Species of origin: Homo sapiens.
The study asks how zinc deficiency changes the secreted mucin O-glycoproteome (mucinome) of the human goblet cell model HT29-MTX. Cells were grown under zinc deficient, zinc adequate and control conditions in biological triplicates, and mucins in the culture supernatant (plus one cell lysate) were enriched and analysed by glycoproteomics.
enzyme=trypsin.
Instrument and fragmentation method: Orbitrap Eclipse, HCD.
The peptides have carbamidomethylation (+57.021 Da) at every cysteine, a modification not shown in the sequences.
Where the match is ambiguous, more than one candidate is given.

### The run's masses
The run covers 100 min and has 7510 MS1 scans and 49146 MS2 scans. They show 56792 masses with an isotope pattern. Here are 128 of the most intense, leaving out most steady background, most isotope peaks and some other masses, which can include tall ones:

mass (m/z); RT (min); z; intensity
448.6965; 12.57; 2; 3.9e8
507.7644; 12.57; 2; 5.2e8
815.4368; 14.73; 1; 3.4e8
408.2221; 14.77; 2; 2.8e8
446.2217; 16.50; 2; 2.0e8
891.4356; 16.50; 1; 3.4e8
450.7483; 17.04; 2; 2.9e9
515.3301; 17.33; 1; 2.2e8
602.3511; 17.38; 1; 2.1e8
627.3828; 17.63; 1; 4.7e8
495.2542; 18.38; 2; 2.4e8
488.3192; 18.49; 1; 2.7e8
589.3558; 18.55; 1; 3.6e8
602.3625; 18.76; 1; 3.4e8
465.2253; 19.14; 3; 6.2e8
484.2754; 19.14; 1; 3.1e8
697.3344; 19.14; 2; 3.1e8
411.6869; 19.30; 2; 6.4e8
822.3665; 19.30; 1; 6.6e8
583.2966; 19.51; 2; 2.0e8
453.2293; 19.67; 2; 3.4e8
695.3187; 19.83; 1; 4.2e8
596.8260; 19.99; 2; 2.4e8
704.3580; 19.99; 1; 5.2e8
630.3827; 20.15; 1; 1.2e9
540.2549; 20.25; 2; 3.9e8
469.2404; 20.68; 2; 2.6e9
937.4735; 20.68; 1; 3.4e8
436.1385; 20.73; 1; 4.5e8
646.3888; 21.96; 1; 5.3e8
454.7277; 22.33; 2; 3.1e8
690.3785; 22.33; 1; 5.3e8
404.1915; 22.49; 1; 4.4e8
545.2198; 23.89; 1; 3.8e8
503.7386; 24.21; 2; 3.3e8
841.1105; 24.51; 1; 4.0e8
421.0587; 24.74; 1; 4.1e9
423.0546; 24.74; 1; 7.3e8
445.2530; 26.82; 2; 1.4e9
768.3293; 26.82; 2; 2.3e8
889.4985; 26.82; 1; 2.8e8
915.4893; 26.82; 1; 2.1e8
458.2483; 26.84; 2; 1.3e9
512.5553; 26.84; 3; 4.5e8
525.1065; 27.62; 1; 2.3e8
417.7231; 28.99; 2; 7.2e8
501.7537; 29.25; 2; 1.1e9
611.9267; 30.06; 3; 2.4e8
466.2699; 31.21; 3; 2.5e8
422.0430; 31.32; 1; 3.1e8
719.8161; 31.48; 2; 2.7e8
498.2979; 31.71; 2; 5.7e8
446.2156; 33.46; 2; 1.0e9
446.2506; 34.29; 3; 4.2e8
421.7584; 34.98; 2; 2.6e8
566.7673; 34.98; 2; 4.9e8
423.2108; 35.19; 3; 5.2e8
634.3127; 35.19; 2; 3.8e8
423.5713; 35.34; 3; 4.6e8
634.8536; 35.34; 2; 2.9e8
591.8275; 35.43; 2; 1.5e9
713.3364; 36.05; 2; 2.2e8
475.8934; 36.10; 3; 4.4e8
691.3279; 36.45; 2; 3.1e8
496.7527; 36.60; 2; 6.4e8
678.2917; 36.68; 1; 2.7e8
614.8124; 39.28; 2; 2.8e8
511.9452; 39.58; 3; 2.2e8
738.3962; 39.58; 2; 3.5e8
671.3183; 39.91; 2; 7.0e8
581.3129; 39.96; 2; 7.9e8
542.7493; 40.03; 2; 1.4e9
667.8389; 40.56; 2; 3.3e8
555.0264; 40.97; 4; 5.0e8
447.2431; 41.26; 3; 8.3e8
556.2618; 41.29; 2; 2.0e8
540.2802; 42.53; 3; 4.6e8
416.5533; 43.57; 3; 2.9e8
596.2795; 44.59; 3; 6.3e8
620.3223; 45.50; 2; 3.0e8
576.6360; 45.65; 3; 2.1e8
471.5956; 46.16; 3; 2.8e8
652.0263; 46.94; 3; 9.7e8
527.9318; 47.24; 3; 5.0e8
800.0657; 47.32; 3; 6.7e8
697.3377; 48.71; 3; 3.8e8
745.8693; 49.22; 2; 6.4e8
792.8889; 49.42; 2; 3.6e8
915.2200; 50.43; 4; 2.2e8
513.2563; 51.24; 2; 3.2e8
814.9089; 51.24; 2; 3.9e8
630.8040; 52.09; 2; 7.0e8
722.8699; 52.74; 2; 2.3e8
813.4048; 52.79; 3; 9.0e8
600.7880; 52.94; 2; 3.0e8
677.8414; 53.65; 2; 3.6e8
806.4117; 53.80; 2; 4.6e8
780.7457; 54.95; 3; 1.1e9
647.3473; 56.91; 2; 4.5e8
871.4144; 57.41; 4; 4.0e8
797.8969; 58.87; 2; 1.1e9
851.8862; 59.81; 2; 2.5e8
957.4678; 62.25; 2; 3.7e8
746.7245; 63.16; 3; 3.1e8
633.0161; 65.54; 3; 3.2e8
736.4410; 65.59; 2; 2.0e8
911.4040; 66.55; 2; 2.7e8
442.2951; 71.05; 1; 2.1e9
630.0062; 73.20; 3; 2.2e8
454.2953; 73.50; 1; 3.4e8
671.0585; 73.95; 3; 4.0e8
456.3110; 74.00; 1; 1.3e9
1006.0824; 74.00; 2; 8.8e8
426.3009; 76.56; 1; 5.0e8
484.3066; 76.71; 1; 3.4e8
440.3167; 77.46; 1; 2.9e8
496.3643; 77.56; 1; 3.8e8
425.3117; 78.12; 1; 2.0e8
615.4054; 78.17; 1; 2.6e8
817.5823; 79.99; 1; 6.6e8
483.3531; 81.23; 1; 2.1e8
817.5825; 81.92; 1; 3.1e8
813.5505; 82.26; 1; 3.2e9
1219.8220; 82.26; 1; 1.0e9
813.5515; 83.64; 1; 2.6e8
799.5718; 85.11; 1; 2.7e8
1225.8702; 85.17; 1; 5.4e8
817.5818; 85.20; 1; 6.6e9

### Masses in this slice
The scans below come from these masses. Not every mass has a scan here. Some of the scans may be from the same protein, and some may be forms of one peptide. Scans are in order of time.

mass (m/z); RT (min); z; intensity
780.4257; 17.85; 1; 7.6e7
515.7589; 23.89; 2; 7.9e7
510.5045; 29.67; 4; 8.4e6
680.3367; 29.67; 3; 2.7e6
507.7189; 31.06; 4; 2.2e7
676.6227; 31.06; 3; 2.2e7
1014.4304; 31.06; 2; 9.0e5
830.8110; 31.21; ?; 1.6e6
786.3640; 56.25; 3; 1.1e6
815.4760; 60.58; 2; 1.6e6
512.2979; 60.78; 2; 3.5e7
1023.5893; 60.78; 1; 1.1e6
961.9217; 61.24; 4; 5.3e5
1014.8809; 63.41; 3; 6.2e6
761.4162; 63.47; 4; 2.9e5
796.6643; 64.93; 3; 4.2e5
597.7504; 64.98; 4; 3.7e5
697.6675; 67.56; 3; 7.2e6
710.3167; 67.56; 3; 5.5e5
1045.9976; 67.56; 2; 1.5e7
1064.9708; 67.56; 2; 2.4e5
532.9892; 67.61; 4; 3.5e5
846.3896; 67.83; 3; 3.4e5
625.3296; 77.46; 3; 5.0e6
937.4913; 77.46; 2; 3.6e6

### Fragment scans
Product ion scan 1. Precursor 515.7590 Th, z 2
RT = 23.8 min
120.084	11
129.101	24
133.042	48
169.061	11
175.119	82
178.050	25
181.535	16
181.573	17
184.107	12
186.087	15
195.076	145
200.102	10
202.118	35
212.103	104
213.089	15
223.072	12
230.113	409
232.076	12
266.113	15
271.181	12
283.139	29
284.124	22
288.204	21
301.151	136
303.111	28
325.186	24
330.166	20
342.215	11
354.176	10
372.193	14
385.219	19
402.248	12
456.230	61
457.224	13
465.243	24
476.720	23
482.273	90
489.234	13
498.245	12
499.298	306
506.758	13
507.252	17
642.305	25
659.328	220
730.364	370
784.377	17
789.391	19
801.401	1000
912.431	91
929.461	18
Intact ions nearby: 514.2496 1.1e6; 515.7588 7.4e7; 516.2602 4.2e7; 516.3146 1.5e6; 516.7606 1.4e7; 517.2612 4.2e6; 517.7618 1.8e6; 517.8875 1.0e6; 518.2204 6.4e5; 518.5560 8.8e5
Rank 1: TQAACPNIR (secure)
Identified fragments:
* 801.401 = y7
* 230.113 = b2
* 730.364 = y6
* 499.298 = y4
* 659.328 = y5
* 301.151 = b3
* 212.103 = b2-H2O
* 912.431 = y8-NH3
* 482.273 = y4-NH3
* 175.119 = y1
* 133.042 = imm(C(cam))
* 202.118 = a2
* 283.139 = b3-H2O
* 303.111 = AAC internal
* 642.305 = y5-NH3
* 325.186 = PNI internal
* 284.124 = b3-NH3
* 288.204 = y2
* 330.166 = y5(2+)
* 385.219 = y3-NH3
* 929.461 = y8
* 507.252 = precursor-NH3(2+)
* 784.377 = y7-NH3
* 213.089 = b2-NH3
* 372.193 = b4
* 506.758 = precursor-H2O(2+)
* 402.248 = y3
* 232.076 = AC internal
* 271.181 = y2-NH3
* 354.176 = b4-H2O
* 200.102 = QA internal

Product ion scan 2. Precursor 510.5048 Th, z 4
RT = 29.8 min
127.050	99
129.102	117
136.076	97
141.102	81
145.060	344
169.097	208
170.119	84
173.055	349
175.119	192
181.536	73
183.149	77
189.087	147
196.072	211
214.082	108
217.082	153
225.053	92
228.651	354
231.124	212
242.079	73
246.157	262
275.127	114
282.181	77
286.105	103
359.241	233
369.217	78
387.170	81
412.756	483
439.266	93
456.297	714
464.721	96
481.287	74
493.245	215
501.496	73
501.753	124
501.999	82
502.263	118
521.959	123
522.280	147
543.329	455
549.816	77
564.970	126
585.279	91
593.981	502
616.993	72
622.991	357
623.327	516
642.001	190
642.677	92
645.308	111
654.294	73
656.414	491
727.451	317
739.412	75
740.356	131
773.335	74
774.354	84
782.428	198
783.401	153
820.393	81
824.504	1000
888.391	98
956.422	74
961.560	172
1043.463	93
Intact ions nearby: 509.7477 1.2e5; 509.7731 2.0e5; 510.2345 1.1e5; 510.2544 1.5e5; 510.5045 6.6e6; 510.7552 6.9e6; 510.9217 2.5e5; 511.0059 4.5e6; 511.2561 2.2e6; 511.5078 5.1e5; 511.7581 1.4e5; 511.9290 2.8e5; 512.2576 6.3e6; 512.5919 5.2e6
Rank 1: DGSSESSYKHHPALSPIAR (secure)
Identified fragments:
* 824.504 = y8
* 456.297 = y4
* 623.327 = y17(3+) isotope
* 593.981 = y16(3+)
* 656.414 = y6
* 412.756 = y8(2+)
* 543.329 = y5
* 622.991 = y17(3+)
* 228.651 = y4(2+)
* 173.055 = b2
* 145.060 = a2
* 727.451 = y7
* 246.157 = y2
* 359.241 = y3
* 169.097 = PA internal
* 782.428 = y14(2+)
* 175.119 = y1
* 642.001 = y18(3+)
* 961.560 = y9
* 217.082 = SE internal
* 189.087 = SE-CO internal
* 564.970 = y15(3+)
* 521.959 = y14(3+)
* 275.127 = HH internal
* 136.076 = imm(Y)
* 439.266 = y4-NH3
* 141.102 = PA-CO internal
* 369.217 = PALS internal
* 282.181 = PAL internal
* 549.816 = y10(2+)
* 481.287 = y9(2+)
* 242.079 = b3-H2O

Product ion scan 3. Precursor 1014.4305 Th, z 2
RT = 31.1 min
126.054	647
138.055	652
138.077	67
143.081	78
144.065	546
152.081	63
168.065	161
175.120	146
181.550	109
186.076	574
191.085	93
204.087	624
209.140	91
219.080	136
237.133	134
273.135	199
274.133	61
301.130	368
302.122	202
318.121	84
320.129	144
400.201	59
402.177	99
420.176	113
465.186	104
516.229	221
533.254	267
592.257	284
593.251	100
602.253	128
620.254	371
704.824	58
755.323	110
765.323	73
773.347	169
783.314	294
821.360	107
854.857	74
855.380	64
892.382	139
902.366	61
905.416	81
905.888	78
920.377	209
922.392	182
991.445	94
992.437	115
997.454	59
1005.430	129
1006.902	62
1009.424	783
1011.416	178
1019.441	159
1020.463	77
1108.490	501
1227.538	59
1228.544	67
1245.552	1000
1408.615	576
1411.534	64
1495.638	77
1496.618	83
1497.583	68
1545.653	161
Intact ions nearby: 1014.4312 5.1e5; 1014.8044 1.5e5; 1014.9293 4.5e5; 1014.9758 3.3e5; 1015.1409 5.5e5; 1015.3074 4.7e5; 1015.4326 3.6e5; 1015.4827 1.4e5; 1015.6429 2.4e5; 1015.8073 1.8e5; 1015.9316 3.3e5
Rank 1: SMTYHYHVSTCQPTCR (secure)
Identified fragments:
* 1245.552 = y10
* 1009.424 = y8
* 1408.615 = y11
* 1108.490 = y9
* 620.254 = b5
* 301.130 = YH internal
* 783.314 = b6
* 592.257 = a5
* 533.254 = y4
* 516.229 = y4-NH3
* 920.377 = b7
* 302.122 = b3-H2O
* 273.135 = YH-CO internal
* 922.392 = y7
* 773.347 = y12(2+)
* 1545.653 = y12
* 1019.441 = b8
* 175.120 = y1
* 320.129 = b3
* 892.382 = a7
* 219.080 = b2
* 1005.430 = precursor-H2O(2+)
* 755.323 = a6
* 465.186 = b4-H2O
* 402.177 = TYH internal
* 991.445 = a8
* 191.085 = a2
* 318.121 = y2-NH3
* 1495.638 = b12
* 1228.544 = y10-NH3
* 902.366 = b7-H2O
* 1227.538 = y10-H2O
* 400.201 = YHV internal

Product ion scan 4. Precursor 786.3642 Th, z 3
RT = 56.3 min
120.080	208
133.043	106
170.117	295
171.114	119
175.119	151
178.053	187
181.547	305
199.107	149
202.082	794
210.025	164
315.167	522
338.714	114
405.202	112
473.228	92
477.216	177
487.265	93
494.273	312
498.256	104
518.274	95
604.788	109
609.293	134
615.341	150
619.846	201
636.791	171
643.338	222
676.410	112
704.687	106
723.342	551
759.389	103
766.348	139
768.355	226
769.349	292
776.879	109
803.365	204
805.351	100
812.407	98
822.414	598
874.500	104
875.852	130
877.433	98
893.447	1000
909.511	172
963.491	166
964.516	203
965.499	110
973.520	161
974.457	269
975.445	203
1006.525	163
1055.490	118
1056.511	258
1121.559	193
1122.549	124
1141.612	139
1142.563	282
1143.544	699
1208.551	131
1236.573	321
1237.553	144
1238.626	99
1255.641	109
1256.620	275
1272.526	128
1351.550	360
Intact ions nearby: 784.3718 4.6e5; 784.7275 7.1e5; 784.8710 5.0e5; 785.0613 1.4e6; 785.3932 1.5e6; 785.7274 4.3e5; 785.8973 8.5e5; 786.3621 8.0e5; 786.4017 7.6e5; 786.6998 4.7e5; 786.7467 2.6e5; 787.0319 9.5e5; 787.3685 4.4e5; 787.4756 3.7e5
Rank 1: GRVCGLCGNFDDIAVNDFATR (secure)
Identified fragments:
* 893.447 = y8
* 822.414 = y7
* 723.342 = y6
* 1351.550 = b12
* 1236.573 = y11
* 494.273 = y4
* 769.349 = y14-NH3(2+)
* 643.338 = b6
* 120.080 = imm(F)
* 803.365 = b7
* 1121.559 = y10
* 1006.525 = y9
* 175.119 = y1
* 615.341 = a6
* 609.293 = y5
* 133.043 = imm(C(cam))
* 473.228 = b4

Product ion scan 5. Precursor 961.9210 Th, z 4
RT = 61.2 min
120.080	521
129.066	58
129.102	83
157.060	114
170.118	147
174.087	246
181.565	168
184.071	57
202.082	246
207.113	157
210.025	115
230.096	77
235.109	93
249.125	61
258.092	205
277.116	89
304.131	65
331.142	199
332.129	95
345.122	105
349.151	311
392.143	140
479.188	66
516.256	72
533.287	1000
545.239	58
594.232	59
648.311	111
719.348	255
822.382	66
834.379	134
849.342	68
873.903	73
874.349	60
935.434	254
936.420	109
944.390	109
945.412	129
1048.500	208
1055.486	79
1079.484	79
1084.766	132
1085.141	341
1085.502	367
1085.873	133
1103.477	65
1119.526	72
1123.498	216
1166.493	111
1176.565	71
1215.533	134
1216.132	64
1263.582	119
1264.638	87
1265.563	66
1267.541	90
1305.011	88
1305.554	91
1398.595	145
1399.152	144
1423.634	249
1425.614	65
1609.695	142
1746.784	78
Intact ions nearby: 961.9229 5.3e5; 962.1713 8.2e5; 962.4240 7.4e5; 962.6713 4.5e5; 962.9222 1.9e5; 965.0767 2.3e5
Rank 1: NSFEDPCSLSVENEKYAQHWCSQLTDADGPFGR (probable)
Identified fragments:
* 533.287 = y5
* 120.080 = imm(F)
* 349.151 = b3
* 719.348 = y7
* 935.434 = y9
* 1423.634 = y13
* 202.082 = b2
* 174.087 = a2
* 1048.500 = y10
* 258.092 = PC internal
* 331.142 = b3-H2O
* 207.113 = SF-CO internal
* 1609.695 = y14
* 392.143 = FED internal
* 834.379 = y8
* 1263.582 = y12
* 648.311 = y6
* 345.122 = PCS internal
* 332.129 = b3-NH3
* 235.109 = SF internal
* 1746.784 = y15
* 230.096 = PC-CO internal
* 873.903 = y15(2+)
* 516.256 = y5-NH3
* 1176.565 = y11
* 545.239 = PCSLS internal
* 184.071 = b2-H2O

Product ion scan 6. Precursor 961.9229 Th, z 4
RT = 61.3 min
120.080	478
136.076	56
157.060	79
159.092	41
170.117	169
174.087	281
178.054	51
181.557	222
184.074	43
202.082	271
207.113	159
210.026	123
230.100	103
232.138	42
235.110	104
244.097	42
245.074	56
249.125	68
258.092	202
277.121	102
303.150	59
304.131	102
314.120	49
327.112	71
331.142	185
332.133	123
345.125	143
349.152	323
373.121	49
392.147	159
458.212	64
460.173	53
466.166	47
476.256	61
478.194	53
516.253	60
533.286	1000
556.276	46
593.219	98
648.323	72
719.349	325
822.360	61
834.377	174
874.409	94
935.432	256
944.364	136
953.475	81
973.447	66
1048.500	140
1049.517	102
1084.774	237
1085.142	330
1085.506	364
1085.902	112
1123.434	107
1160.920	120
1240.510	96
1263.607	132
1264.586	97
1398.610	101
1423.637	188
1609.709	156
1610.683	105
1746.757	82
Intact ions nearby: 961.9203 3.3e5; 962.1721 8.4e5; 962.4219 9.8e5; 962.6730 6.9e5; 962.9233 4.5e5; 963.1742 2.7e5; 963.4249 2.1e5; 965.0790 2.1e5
Same precursor as scan 5 and at about the same time. Shared peaks include that scan's y7, y8, y9, y10, y12, y13, y14 and y15.
Rank 1: NSFEDPCSLSVENEKYAQHWCSQLTDADGPFGR (secure)
Identified fragments:
* 533.286 = y5
* 120.080 = imm(F)
* 719.349 = y7
* 349.152 = b3
* 174.087 = a2
* 202.082 = b2
* 935.432 = y9
* 258.092 = PC internal
* 1423.637 = y13
* 331.142 = b3-H2O
* 834.377 = y8
* 392.147 = FED internal
* 207.113 = SF-CO internal
* 1609.709 = y14
* 345.125 = PCS internal
* 1048.500 = y10
* 1263.607 = y12
* 235.110 = SF internal
* 277.121 = FE internal
* 593.219 = b5
* 1746.757 = y15
* 648.323 = y6
* 327.112 = PCS-H2O internal
* 249.125 = FE-CO internal
* 973.447 = y17(2+)
* 458.212 = PCSL internal
* 476.256 = y4
* 516.253 = y5-NH3
* 136.076 = imm(Y)
* 478.194 = b4
* 373.121 = DPC internal
* 184.074 = b2-H2O
* 232.138 = y2
* 159.092 = imm(W)

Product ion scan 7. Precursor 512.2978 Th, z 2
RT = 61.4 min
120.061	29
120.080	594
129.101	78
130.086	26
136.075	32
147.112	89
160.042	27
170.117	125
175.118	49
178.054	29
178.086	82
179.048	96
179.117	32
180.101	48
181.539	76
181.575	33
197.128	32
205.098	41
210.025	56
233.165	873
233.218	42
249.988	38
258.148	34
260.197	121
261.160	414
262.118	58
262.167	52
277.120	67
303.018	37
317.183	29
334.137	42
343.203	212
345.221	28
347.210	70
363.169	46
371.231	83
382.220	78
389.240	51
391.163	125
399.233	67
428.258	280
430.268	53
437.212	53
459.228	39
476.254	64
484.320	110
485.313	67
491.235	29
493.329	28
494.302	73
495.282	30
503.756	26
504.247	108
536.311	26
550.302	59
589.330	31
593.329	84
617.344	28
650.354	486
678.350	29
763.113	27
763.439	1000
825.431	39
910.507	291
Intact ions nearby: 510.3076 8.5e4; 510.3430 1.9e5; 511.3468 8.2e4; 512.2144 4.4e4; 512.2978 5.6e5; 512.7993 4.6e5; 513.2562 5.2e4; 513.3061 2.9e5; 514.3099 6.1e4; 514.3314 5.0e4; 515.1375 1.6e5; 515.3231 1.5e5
Rank 1: IFLGGFELK (secure)
Identified fragments:
* 763.439 = y7
* 233.165 = a2
* 120.080 = imm(F)
* 650.354 = y6
* 261.160 = b2
* 910.507 = y8
* 391.163 = GGFE internal
* 260.197 = y2
* 147.112 = y1
* 593.329 = y5
* 371.231 = y3-H2O
* 382.220 = y7(2+)
* 129.101 = y1-H2O
* 277.120 = FE internal
* 262.118 = GGF internal
* 389.240 = y3
* 205.098 = GF internal
* 617.344 = b6-H2O
* 130.086 = y1-NH3
* 536.311 = y4

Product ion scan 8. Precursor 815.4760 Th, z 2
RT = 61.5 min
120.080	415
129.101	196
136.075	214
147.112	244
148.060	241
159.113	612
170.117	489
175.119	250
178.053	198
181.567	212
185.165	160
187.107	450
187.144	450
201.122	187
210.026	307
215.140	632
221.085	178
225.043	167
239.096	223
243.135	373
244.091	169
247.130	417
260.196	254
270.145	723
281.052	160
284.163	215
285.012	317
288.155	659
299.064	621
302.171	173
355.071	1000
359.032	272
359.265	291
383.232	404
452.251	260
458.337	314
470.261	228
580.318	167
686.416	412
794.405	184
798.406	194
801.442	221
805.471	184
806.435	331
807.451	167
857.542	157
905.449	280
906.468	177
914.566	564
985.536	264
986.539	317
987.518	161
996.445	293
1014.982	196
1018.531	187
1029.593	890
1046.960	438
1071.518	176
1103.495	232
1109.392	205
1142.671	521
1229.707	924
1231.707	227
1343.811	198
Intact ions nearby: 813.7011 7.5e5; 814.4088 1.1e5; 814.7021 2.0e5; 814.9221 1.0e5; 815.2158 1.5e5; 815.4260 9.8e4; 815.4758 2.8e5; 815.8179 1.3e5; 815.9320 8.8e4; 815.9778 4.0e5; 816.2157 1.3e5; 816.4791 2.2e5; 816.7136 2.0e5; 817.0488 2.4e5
Rank 1: SVTLSLDGAQTVVVIK (secure)
Identified fragments:
* 1229.707 = y12
* 1029.593 = y10
* 270.145 = b3-H2O
* 288.155 = b3
* 159.113 = a2
* 914.566 = y9
* 1142.671 = y11
* 187.107 = b2
* 383.232 = b4-H2O
* 458.337 = y4
* 359.265 = y3
* 260.196 = y2
* 147.112 = y1
* 470.261 = b5-H2O
* 129.101 = y1-H2O
* 302.171 = TLS internal
* 244.091 = DGA internal
* 857.542 = y8

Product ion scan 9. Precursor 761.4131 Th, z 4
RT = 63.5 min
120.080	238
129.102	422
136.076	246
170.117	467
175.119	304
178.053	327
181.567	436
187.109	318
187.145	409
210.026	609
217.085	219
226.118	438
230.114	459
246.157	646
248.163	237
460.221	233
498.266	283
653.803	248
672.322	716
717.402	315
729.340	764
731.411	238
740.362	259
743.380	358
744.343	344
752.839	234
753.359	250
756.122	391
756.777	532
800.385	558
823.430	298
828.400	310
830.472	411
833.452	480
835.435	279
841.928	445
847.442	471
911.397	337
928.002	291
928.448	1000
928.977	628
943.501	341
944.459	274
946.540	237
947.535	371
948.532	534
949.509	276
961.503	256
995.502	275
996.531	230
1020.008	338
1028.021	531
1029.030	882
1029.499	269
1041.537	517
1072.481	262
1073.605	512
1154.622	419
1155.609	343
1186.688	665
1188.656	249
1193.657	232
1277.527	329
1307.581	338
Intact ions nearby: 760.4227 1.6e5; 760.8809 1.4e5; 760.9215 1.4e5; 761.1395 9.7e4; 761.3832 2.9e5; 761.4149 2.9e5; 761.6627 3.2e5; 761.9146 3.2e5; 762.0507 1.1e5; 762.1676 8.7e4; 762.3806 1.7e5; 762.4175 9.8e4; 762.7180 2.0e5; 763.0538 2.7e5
Rank 1: GSVLVNGHPVLLPFSQSGVLIQQSSSYTK (probable)
Identified fragments:
* 928.448 = y8
* 672.322 = y6
* 1186.688 = b12
* 928.977 = y17(2+)
* 800.385 = y7
* 1041.537 = y9
* 1073.605 = b11
* 226.118 = b3-H2O
* 129.102 = y1-H2O
* 1154.622 = y10
* 943.501 = b10-NH3
* 911.397 = y8-NH3
* 498.266 = y4
* 136.076 = imm(Y)
* 120.080 = imm(F)
* 248.163 = y2
* 460.221 = PFSQ internal

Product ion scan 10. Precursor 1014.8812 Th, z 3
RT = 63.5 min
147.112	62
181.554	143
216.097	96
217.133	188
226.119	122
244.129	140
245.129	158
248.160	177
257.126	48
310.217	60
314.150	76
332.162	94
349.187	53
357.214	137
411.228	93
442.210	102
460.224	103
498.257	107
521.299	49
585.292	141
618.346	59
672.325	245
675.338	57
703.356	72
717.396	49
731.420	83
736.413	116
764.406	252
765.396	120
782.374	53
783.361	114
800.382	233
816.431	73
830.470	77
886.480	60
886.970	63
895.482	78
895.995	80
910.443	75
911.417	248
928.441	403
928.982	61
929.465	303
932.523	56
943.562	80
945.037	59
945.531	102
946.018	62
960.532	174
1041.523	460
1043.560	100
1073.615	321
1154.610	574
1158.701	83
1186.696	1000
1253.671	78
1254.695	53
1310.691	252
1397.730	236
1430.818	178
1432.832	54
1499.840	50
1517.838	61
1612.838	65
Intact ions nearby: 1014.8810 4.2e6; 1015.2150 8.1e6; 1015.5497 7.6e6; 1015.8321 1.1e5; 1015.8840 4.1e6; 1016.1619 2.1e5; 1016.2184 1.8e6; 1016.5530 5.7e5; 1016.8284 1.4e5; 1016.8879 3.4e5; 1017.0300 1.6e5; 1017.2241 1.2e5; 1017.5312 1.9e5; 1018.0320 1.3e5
Same neutral mass as scan 9, at another charge and at about the same time. The peaks in common include that scan's y2, y4, y6, y7, y8, y9, y10 and y17(2+).
Rank 1: GSVLVNGHPVLLPFSQSGVLIQQSSSYTK (secure)
Identified fragments:
* 1186.696 = b12
* 1154.610 = y10
* 1041.523 = y9
* 928.441 = y8
* 1073.615 = b11
* 764.406 = b8
* 1310.691 = y12
* 911.417 = y8-NH3
* 672.325 = y6
* 1397.730 = y13
* 800.382 = y7
* 217.133 = PF-CO internal
* 1430.818 = b14
* 248.160 = y2
* 960.532 = b10
* 245.129 = PF internal
* 585.292 = y5
* 244.129 = b3
* 357.214 = b4
* 226.119 = b3-H2O
* 736.413 = a8
* 783.361 = y7-NH3
* 498.257 = y4
* 460.224 = PFSQ internal
* 216.097 = SQ internal
* 332.162 = PFS internal
* 411.228 = y3
* 1158.701 = a12
* 1253.671 = y11
* 895.482 = b18(2+)
* 314.150 = PFS-H2O internal
* 910.443 = y8-H2O
* 1612.838 = y15
* 886.970 = b18-NH3(2+)
* 147.112 = y1
* 928.982 = y17(2+)
* 1517.838 = b15
* 886.480 = b18-H2O(2+)
* 618.346 = y11-H2O(2+)
* 782.374 = y7-H2O
* 1499.840 = b15-H2O
* 257.126 = QQ internal

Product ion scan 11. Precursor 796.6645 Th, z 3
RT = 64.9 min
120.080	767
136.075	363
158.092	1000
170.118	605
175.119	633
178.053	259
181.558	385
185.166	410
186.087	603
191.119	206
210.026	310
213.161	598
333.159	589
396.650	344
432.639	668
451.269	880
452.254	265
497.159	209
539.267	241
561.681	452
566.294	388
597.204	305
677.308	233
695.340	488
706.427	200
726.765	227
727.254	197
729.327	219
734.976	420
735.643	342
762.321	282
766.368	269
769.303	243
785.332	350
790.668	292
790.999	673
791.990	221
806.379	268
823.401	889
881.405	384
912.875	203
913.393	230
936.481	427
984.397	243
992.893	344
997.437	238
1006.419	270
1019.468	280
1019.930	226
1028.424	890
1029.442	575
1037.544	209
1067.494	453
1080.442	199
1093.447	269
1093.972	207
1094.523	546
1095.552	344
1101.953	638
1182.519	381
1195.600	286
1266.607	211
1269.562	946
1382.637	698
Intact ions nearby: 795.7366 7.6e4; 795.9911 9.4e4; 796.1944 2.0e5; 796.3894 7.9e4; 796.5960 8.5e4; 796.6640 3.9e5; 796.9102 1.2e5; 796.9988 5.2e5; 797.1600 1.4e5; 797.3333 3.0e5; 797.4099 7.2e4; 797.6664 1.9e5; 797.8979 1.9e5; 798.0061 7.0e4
Rank 1: NAFACFDEEATGTIQEDYLR with a calcium ion in place of two protons (+37.947 Da); the site is not settled (probable)
Identified fragments:
* 158.092 = a2
* 1028.424 = y17(2+)
* 823.401 = y6
* 451.269 = y3
* 120.080 = imm(F)
* 790.999 = precursor-NH3(3+)
* 1101.953 = y18(2+)
* 175.119 = y1
* 186.087 = b2
* 333.159 = b3
* 695.340 = y5
* 936.481 = y7
* 734.976 = y18(3+)
* 566.294 = y4
* 136.075 = imm(Y)
* 992.893 = y16(2+)
* 790.668 = precursor-H2O(3+)
* 1195.600 = y10
* 1093.447 = y18-NH3(2+)
* 806.379 = y6-NH3
* 984.397 = y16-NH3(2+)
* 539.267 = y9-NH3(2+)
* 1037.544 = y8
* 912.875 = y15(2+)

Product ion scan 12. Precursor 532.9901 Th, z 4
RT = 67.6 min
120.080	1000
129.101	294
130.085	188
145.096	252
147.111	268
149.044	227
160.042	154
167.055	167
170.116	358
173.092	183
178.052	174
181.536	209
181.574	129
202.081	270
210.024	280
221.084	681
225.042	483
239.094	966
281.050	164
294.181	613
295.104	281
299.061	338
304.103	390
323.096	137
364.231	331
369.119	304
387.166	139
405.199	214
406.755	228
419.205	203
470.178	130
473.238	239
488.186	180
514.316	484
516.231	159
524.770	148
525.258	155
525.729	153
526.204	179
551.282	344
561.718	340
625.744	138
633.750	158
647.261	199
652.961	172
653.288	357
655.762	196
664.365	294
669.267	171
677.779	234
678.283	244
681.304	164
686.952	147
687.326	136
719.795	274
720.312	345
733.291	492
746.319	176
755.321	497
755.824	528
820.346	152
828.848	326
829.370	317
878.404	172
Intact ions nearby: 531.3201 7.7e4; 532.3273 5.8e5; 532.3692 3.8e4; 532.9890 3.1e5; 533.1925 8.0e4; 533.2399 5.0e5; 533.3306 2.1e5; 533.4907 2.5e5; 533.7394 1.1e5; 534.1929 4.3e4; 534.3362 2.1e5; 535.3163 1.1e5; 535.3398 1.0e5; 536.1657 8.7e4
Rank 1: ATSNVFAMFDQSQIQEFK with a potassium ion in place of a proton (+37.956 Da); the site is not settled (probable)
Identified fragments:
* 120.080 = imm(F)
* 294.181 = y2
* 755.824 = y12(2+) isotope
* 755.321 = y12(2+)
* 551.282 = y4
* 828.848 = y13(2+)
* 129.101 = y1-H2O
* 664.365 = y5
* 719.795 = y11(2+)
* 147.111 = y1
* 145.096 = a2
* 473.238 = b5
* 130.085 = y1-NH3
* 173.092 = b2
* 746.319 = y12-H2O(2+)
* 878.404 = y14(2+)
* 820.346 = y13-NH3(2+)

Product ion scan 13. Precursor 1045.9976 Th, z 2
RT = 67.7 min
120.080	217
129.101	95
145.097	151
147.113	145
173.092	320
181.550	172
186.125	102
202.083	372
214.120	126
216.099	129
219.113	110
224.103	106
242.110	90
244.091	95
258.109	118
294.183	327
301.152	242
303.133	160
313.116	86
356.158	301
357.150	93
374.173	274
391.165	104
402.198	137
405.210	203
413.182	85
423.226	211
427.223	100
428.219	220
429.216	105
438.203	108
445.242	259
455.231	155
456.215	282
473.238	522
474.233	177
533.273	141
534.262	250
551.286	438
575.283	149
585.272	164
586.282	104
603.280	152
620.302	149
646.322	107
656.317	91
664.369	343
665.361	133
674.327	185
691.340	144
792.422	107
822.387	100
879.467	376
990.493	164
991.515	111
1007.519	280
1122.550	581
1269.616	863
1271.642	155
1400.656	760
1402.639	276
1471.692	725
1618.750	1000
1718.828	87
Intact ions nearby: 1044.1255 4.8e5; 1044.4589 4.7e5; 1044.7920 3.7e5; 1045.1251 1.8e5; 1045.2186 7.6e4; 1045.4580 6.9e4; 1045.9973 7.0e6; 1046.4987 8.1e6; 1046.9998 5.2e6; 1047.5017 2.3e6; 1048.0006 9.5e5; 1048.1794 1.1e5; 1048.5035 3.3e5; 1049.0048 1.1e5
Against scan 12, this peptide measures about 37.95 Da lighter. Shared peaks include that scan's b2, b5, y1, y2, y4 and y5.
Rank 1: ATSNVFAMFDQSQIQEFK (secure)
Identified fragments:
* 1618.750 = y13
* 1269.616 = y10
* 1400.656 = y11
* 1471.692 = y12
* 1122.550 = y9
* 473.238 = b5
* 551.286 = y4
* 879.467 = y7
* 202.083 = SN internal
* 664.369 = y5
* 294.183 = y2
* 173.092 = b2
* 356.158 = b4-H2O
* 456.215 = b5-NH3
* 1007.519 = y8
* 374.173 = b4
* 445.242 = a5
* 534.262 = y4-NH3
* 301.152 = SNV internal
* 120.080 = imm(F)
* 423.226 = y3
* 405.210 = y3-H2O
* 674.327 = b7-NH3
* 990.493 = y8-NH3
* 303.133 = TSN internal
* 455.231 = b5-H2O
* 603.280 = b6-NH3
* 145.097 = a2
* 620.302 = b6
* 147.113 = y1
* 691.340 = b7
* 533.273 = y4-H2O
* 402.198 = TSNV internal
* 216.099 = QS internal
* 214.120 = NV internal
* 258.109 = QE internal
* 219.113 = FA internal
* 792.422 = y6
* 391.165 = FDQ internal
* 186.125 = NV-CO internal
* 822.387 = b8
* 129.101 = y1-H2O
* 244.091 = DQ internal
* 242.110 = b3-H2O

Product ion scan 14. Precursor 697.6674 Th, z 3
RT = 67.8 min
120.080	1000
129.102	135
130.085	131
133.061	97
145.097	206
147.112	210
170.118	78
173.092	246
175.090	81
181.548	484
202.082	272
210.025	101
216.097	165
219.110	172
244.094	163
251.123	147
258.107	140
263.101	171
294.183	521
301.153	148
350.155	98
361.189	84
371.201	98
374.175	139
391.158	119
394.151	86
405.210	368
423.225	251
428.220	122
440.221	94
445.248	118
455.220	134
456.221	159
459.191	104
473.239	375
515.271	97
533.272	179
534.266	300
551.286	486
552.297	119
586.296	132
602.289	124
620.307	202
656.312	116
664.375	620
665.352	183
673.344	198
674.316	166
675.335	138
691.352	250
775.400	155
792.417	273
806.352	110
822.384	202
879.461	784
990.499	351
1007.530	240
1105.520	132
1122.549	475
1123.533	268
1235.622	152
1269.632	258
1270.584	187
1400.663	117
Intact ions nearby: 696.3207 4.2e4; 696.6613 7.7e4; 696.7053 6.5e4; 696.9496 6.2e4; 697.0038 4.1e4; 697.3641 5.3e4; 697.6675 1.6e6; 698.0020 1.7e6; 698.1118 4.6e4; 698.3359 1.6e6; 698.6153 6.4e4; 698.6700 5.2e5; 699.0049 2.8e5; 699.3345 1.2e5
Same neutral mass as scan 13, in a different charge state and at about the same time. Shared peaks include scan 13's y4, y5, y6, y7, y8, y9, y10 and y11.
Rank 1: ATSNVFAMFDQSQIQEFK (secure)
Identified fragments:
* 120.080 = imm(F)
* 879.461 = y7
* 664.375 = y5
* 294.183 = y2
* 551.286 = y4
* 1122.549 = y9
* 473.239 = b5
* 405.210 = y3-H2O
* 990.499 = y8-NH3
* 534.266 = y4-NH3
* 792.417 = y6
* 202.082 = SN internal
* 1269.632 = y10
* 423.225 = y3
* 691.352 = b7
* 173.092 = b2
* 1007.530 = y8
* 147.112 = y1
* 145.097 = a2
* 822.384 = b8
* 620.307 = b6
* 673.344 = b7-H2O
* 533.272 = y4-H2O
* 674.316 = b7-NH3
* 216.097 = QS internal
* 244.094 = DQ internal
* 775.400 = y6-NH3
* 301.153 = SNV internal
* 374.175 = b4
* 129.102 = y1-H2O
* 455.220 = b5-H2O
* 1105.520 = y9-NH3
* 130.085 = y1-NH3
* 602.289 = b6-H2O
* 1400.663 = y11
* 350.155 = FAM internal
* 361.189 = NVF internal

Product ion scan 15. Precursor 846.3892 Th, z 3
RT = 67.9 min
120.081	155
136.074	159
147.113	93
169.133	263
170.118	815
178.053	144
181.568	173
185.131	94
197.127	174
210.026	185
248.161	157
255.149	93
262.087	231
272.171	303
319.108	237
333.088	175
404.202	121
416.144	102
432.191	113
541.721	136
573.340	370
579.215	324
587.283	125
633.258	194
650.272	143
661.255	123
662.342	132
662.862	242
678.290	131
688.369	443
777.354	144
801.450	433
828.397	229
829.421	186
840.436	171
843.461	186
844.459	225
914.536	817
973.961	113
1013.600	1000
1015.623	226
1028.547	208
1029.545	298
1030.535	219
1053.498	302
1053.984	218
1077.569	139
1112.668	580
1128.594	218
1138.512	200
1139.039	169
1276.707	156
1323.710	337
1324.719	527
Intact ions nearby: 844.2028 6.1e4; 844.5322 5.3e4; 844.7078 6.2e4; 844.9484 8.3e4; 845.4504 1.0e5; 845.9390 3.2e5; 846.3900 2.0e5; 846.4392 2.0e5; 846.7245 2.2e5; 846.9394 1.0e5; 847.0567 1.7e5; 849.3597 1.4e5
Rank 1: TCGLCGDFNGMPVVSELLSHN[+0.9840]TK (probable)
Identified fragments:
* 1324.719 = y12
* 1053.498 = y19(2+)
* 662.862 = y12(2+)
* 319.108 = b3
* 262.087 = b2
* 1128.594 = y10
* 248.161 = y2
* 120.081 = imm(F)
* 587.283 = y5
* 432.191 = b4
* 147.113 = y1

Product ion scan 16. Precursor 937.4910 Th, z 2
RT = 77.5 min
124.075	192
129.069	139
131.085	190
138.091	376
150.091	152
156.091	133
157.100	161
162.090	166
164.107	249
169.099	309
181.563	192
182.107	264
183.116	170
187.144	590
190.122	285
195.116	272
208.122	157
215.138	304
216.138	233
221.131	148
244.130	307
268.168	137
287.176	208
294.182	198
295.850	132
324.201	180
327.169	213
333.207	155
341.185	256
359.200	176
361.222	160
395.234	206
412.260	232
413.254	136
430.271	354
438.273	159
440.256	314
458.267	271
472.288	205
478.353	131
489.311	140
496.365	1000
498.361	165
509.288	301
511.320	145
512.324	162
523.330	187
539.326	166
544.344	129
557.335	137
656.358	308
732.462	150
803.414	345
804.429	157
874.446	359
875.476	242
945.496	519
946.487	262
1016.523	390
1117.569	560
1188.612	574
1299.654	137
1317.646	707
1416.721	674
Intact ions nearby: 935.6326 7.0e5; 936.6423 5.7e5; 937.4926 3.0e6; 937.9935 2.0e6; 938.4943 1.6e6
Rank 1: TLSGVVEATAAAFFNTFK (secure)
Identified fragments:
* 1317.646 = y12
* 1416.721 = y13
* 187.144 = a2
* 1188.612 = y11
* 1117.569 = y10
* 945.496 = y8
* 1016.523 = y9
* 874.446 = y7
* 430.271 = a5
* 803.414 = y6
* 440.256 = b5-H2O
* 244.130 = SGV internal
* 215.138 = b2
* 458.267 = b5
* 341.185 = b4-H2O
* 395.234 = y3
* 294.182 = y2
* 539.326 = b6-H2O
* 557.335 = b6
* 1299.654 = y12-H2O

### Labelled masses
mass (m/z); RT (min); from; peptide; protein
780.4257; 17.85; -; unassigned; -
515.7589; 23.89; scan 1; TQAACPNIR; MUC5AC
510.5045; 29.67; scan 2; DGSSESSYKHHPALSPIAR; MUC5AC
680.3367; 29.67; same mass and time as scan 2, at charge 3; DGSSESSYKHHPALSPIAR; MUC5AC
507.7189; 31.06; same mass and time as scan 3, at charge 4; SMTYHYHVSTCQPTCR; MUC5AC
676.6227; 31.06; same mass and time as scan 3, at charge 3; SMTYHYHVSTCQPTCR; MUC5AC
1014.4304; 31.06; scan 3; SMTYHYHVSTCQPTCR; MUC5AC
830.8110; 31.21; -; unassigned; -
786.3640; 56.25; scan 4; GRVCGLCGNFDDIAVNDFATR; MUC5AC
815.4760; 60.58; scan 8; SVTLSLDGAQTVVVIK; MUC5AC
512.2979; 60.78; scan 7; IFLGGFELK; MUC5AC
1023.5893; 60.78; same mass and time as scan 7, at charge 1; IFLGGFELK; MUC5AC
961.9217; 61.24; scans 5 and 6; NSFEDPCSLSVENEKYAQHWCSQLTDADGPFGR; MUC5AC
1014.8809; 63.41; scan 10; GSVLVNGHPVLLPFSQSGVLIQQSSSYTK; MUC5AC
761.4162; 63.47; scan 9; GSVLVNGHPVLLPFSQSGVLIQQSSSYTK; MUC5AC
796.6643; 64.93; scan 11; NAFACFDEEATGTIQEDYLR plus a calcium ion in place of two protons (+37.947 Da), site not determined; MYL12A (or a close relative)
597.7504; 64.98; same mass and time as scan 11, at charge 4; NAFACFDEEATGTIQEDYLR with a calcium ion in place of two protons (+37.947 Da); the site is not settled; MYL12A (or a close relative)
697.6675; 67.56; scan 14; ATSNVFAMFDQSQIQEFK; MYL12A (or a close relative)
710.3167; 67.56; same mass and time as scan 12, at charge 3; ATSNVFAMFDQSQIQEFK plus a potassium ion in place of a proton (+37.956 Da), site not determined; MYL12A (or a close relative)
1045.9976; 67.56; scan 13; ATSNVFAMFDQSQIQEFK; MYL12A (or a close relative)
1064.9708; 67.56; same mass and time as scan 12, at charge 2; ATSNVFAMFDQSQIQEFK plus a potassium ion in place of a proton (+37.956 Da), site not determined; MYL12A (or a close relative)
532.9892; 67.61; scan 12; ATSNVFAMFDQSQIQEFK plus a potassium ion in place of a proton (+37.956 Da), site not determined; MYL12A (or a close relative)
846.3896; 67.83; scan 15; TCGLCGDFNGMPVVSELLSHN[+0.9840]TK; MUC5AC
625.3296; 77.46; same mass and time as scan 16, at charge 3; TLSGVVEATAAAFFNTFK; MUC5AC
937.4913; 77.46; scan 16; TLSGVVEATAAAFFNTFK; MUC5AC

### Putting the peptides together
- Scans 1, 2, 3, 4, 5, 6, 7, 8, 9, 10, 15 and 16: 10 peptides of Mucin-5AC (MUC5AC, P98088). These scans cover residues 29-47, 150-178, 207-229, 489-504, 584-643, 707-722, 966-974 and 1030-1050 of its 5654 residues.
- Scans 11, 12, 13 and 14: 2 peptides of Myosin regulatory light chain 12A (MYL12A, P19105). These scans cover residues 17-34 and 104-123 of its 171 residues. Each could also come from a close relative.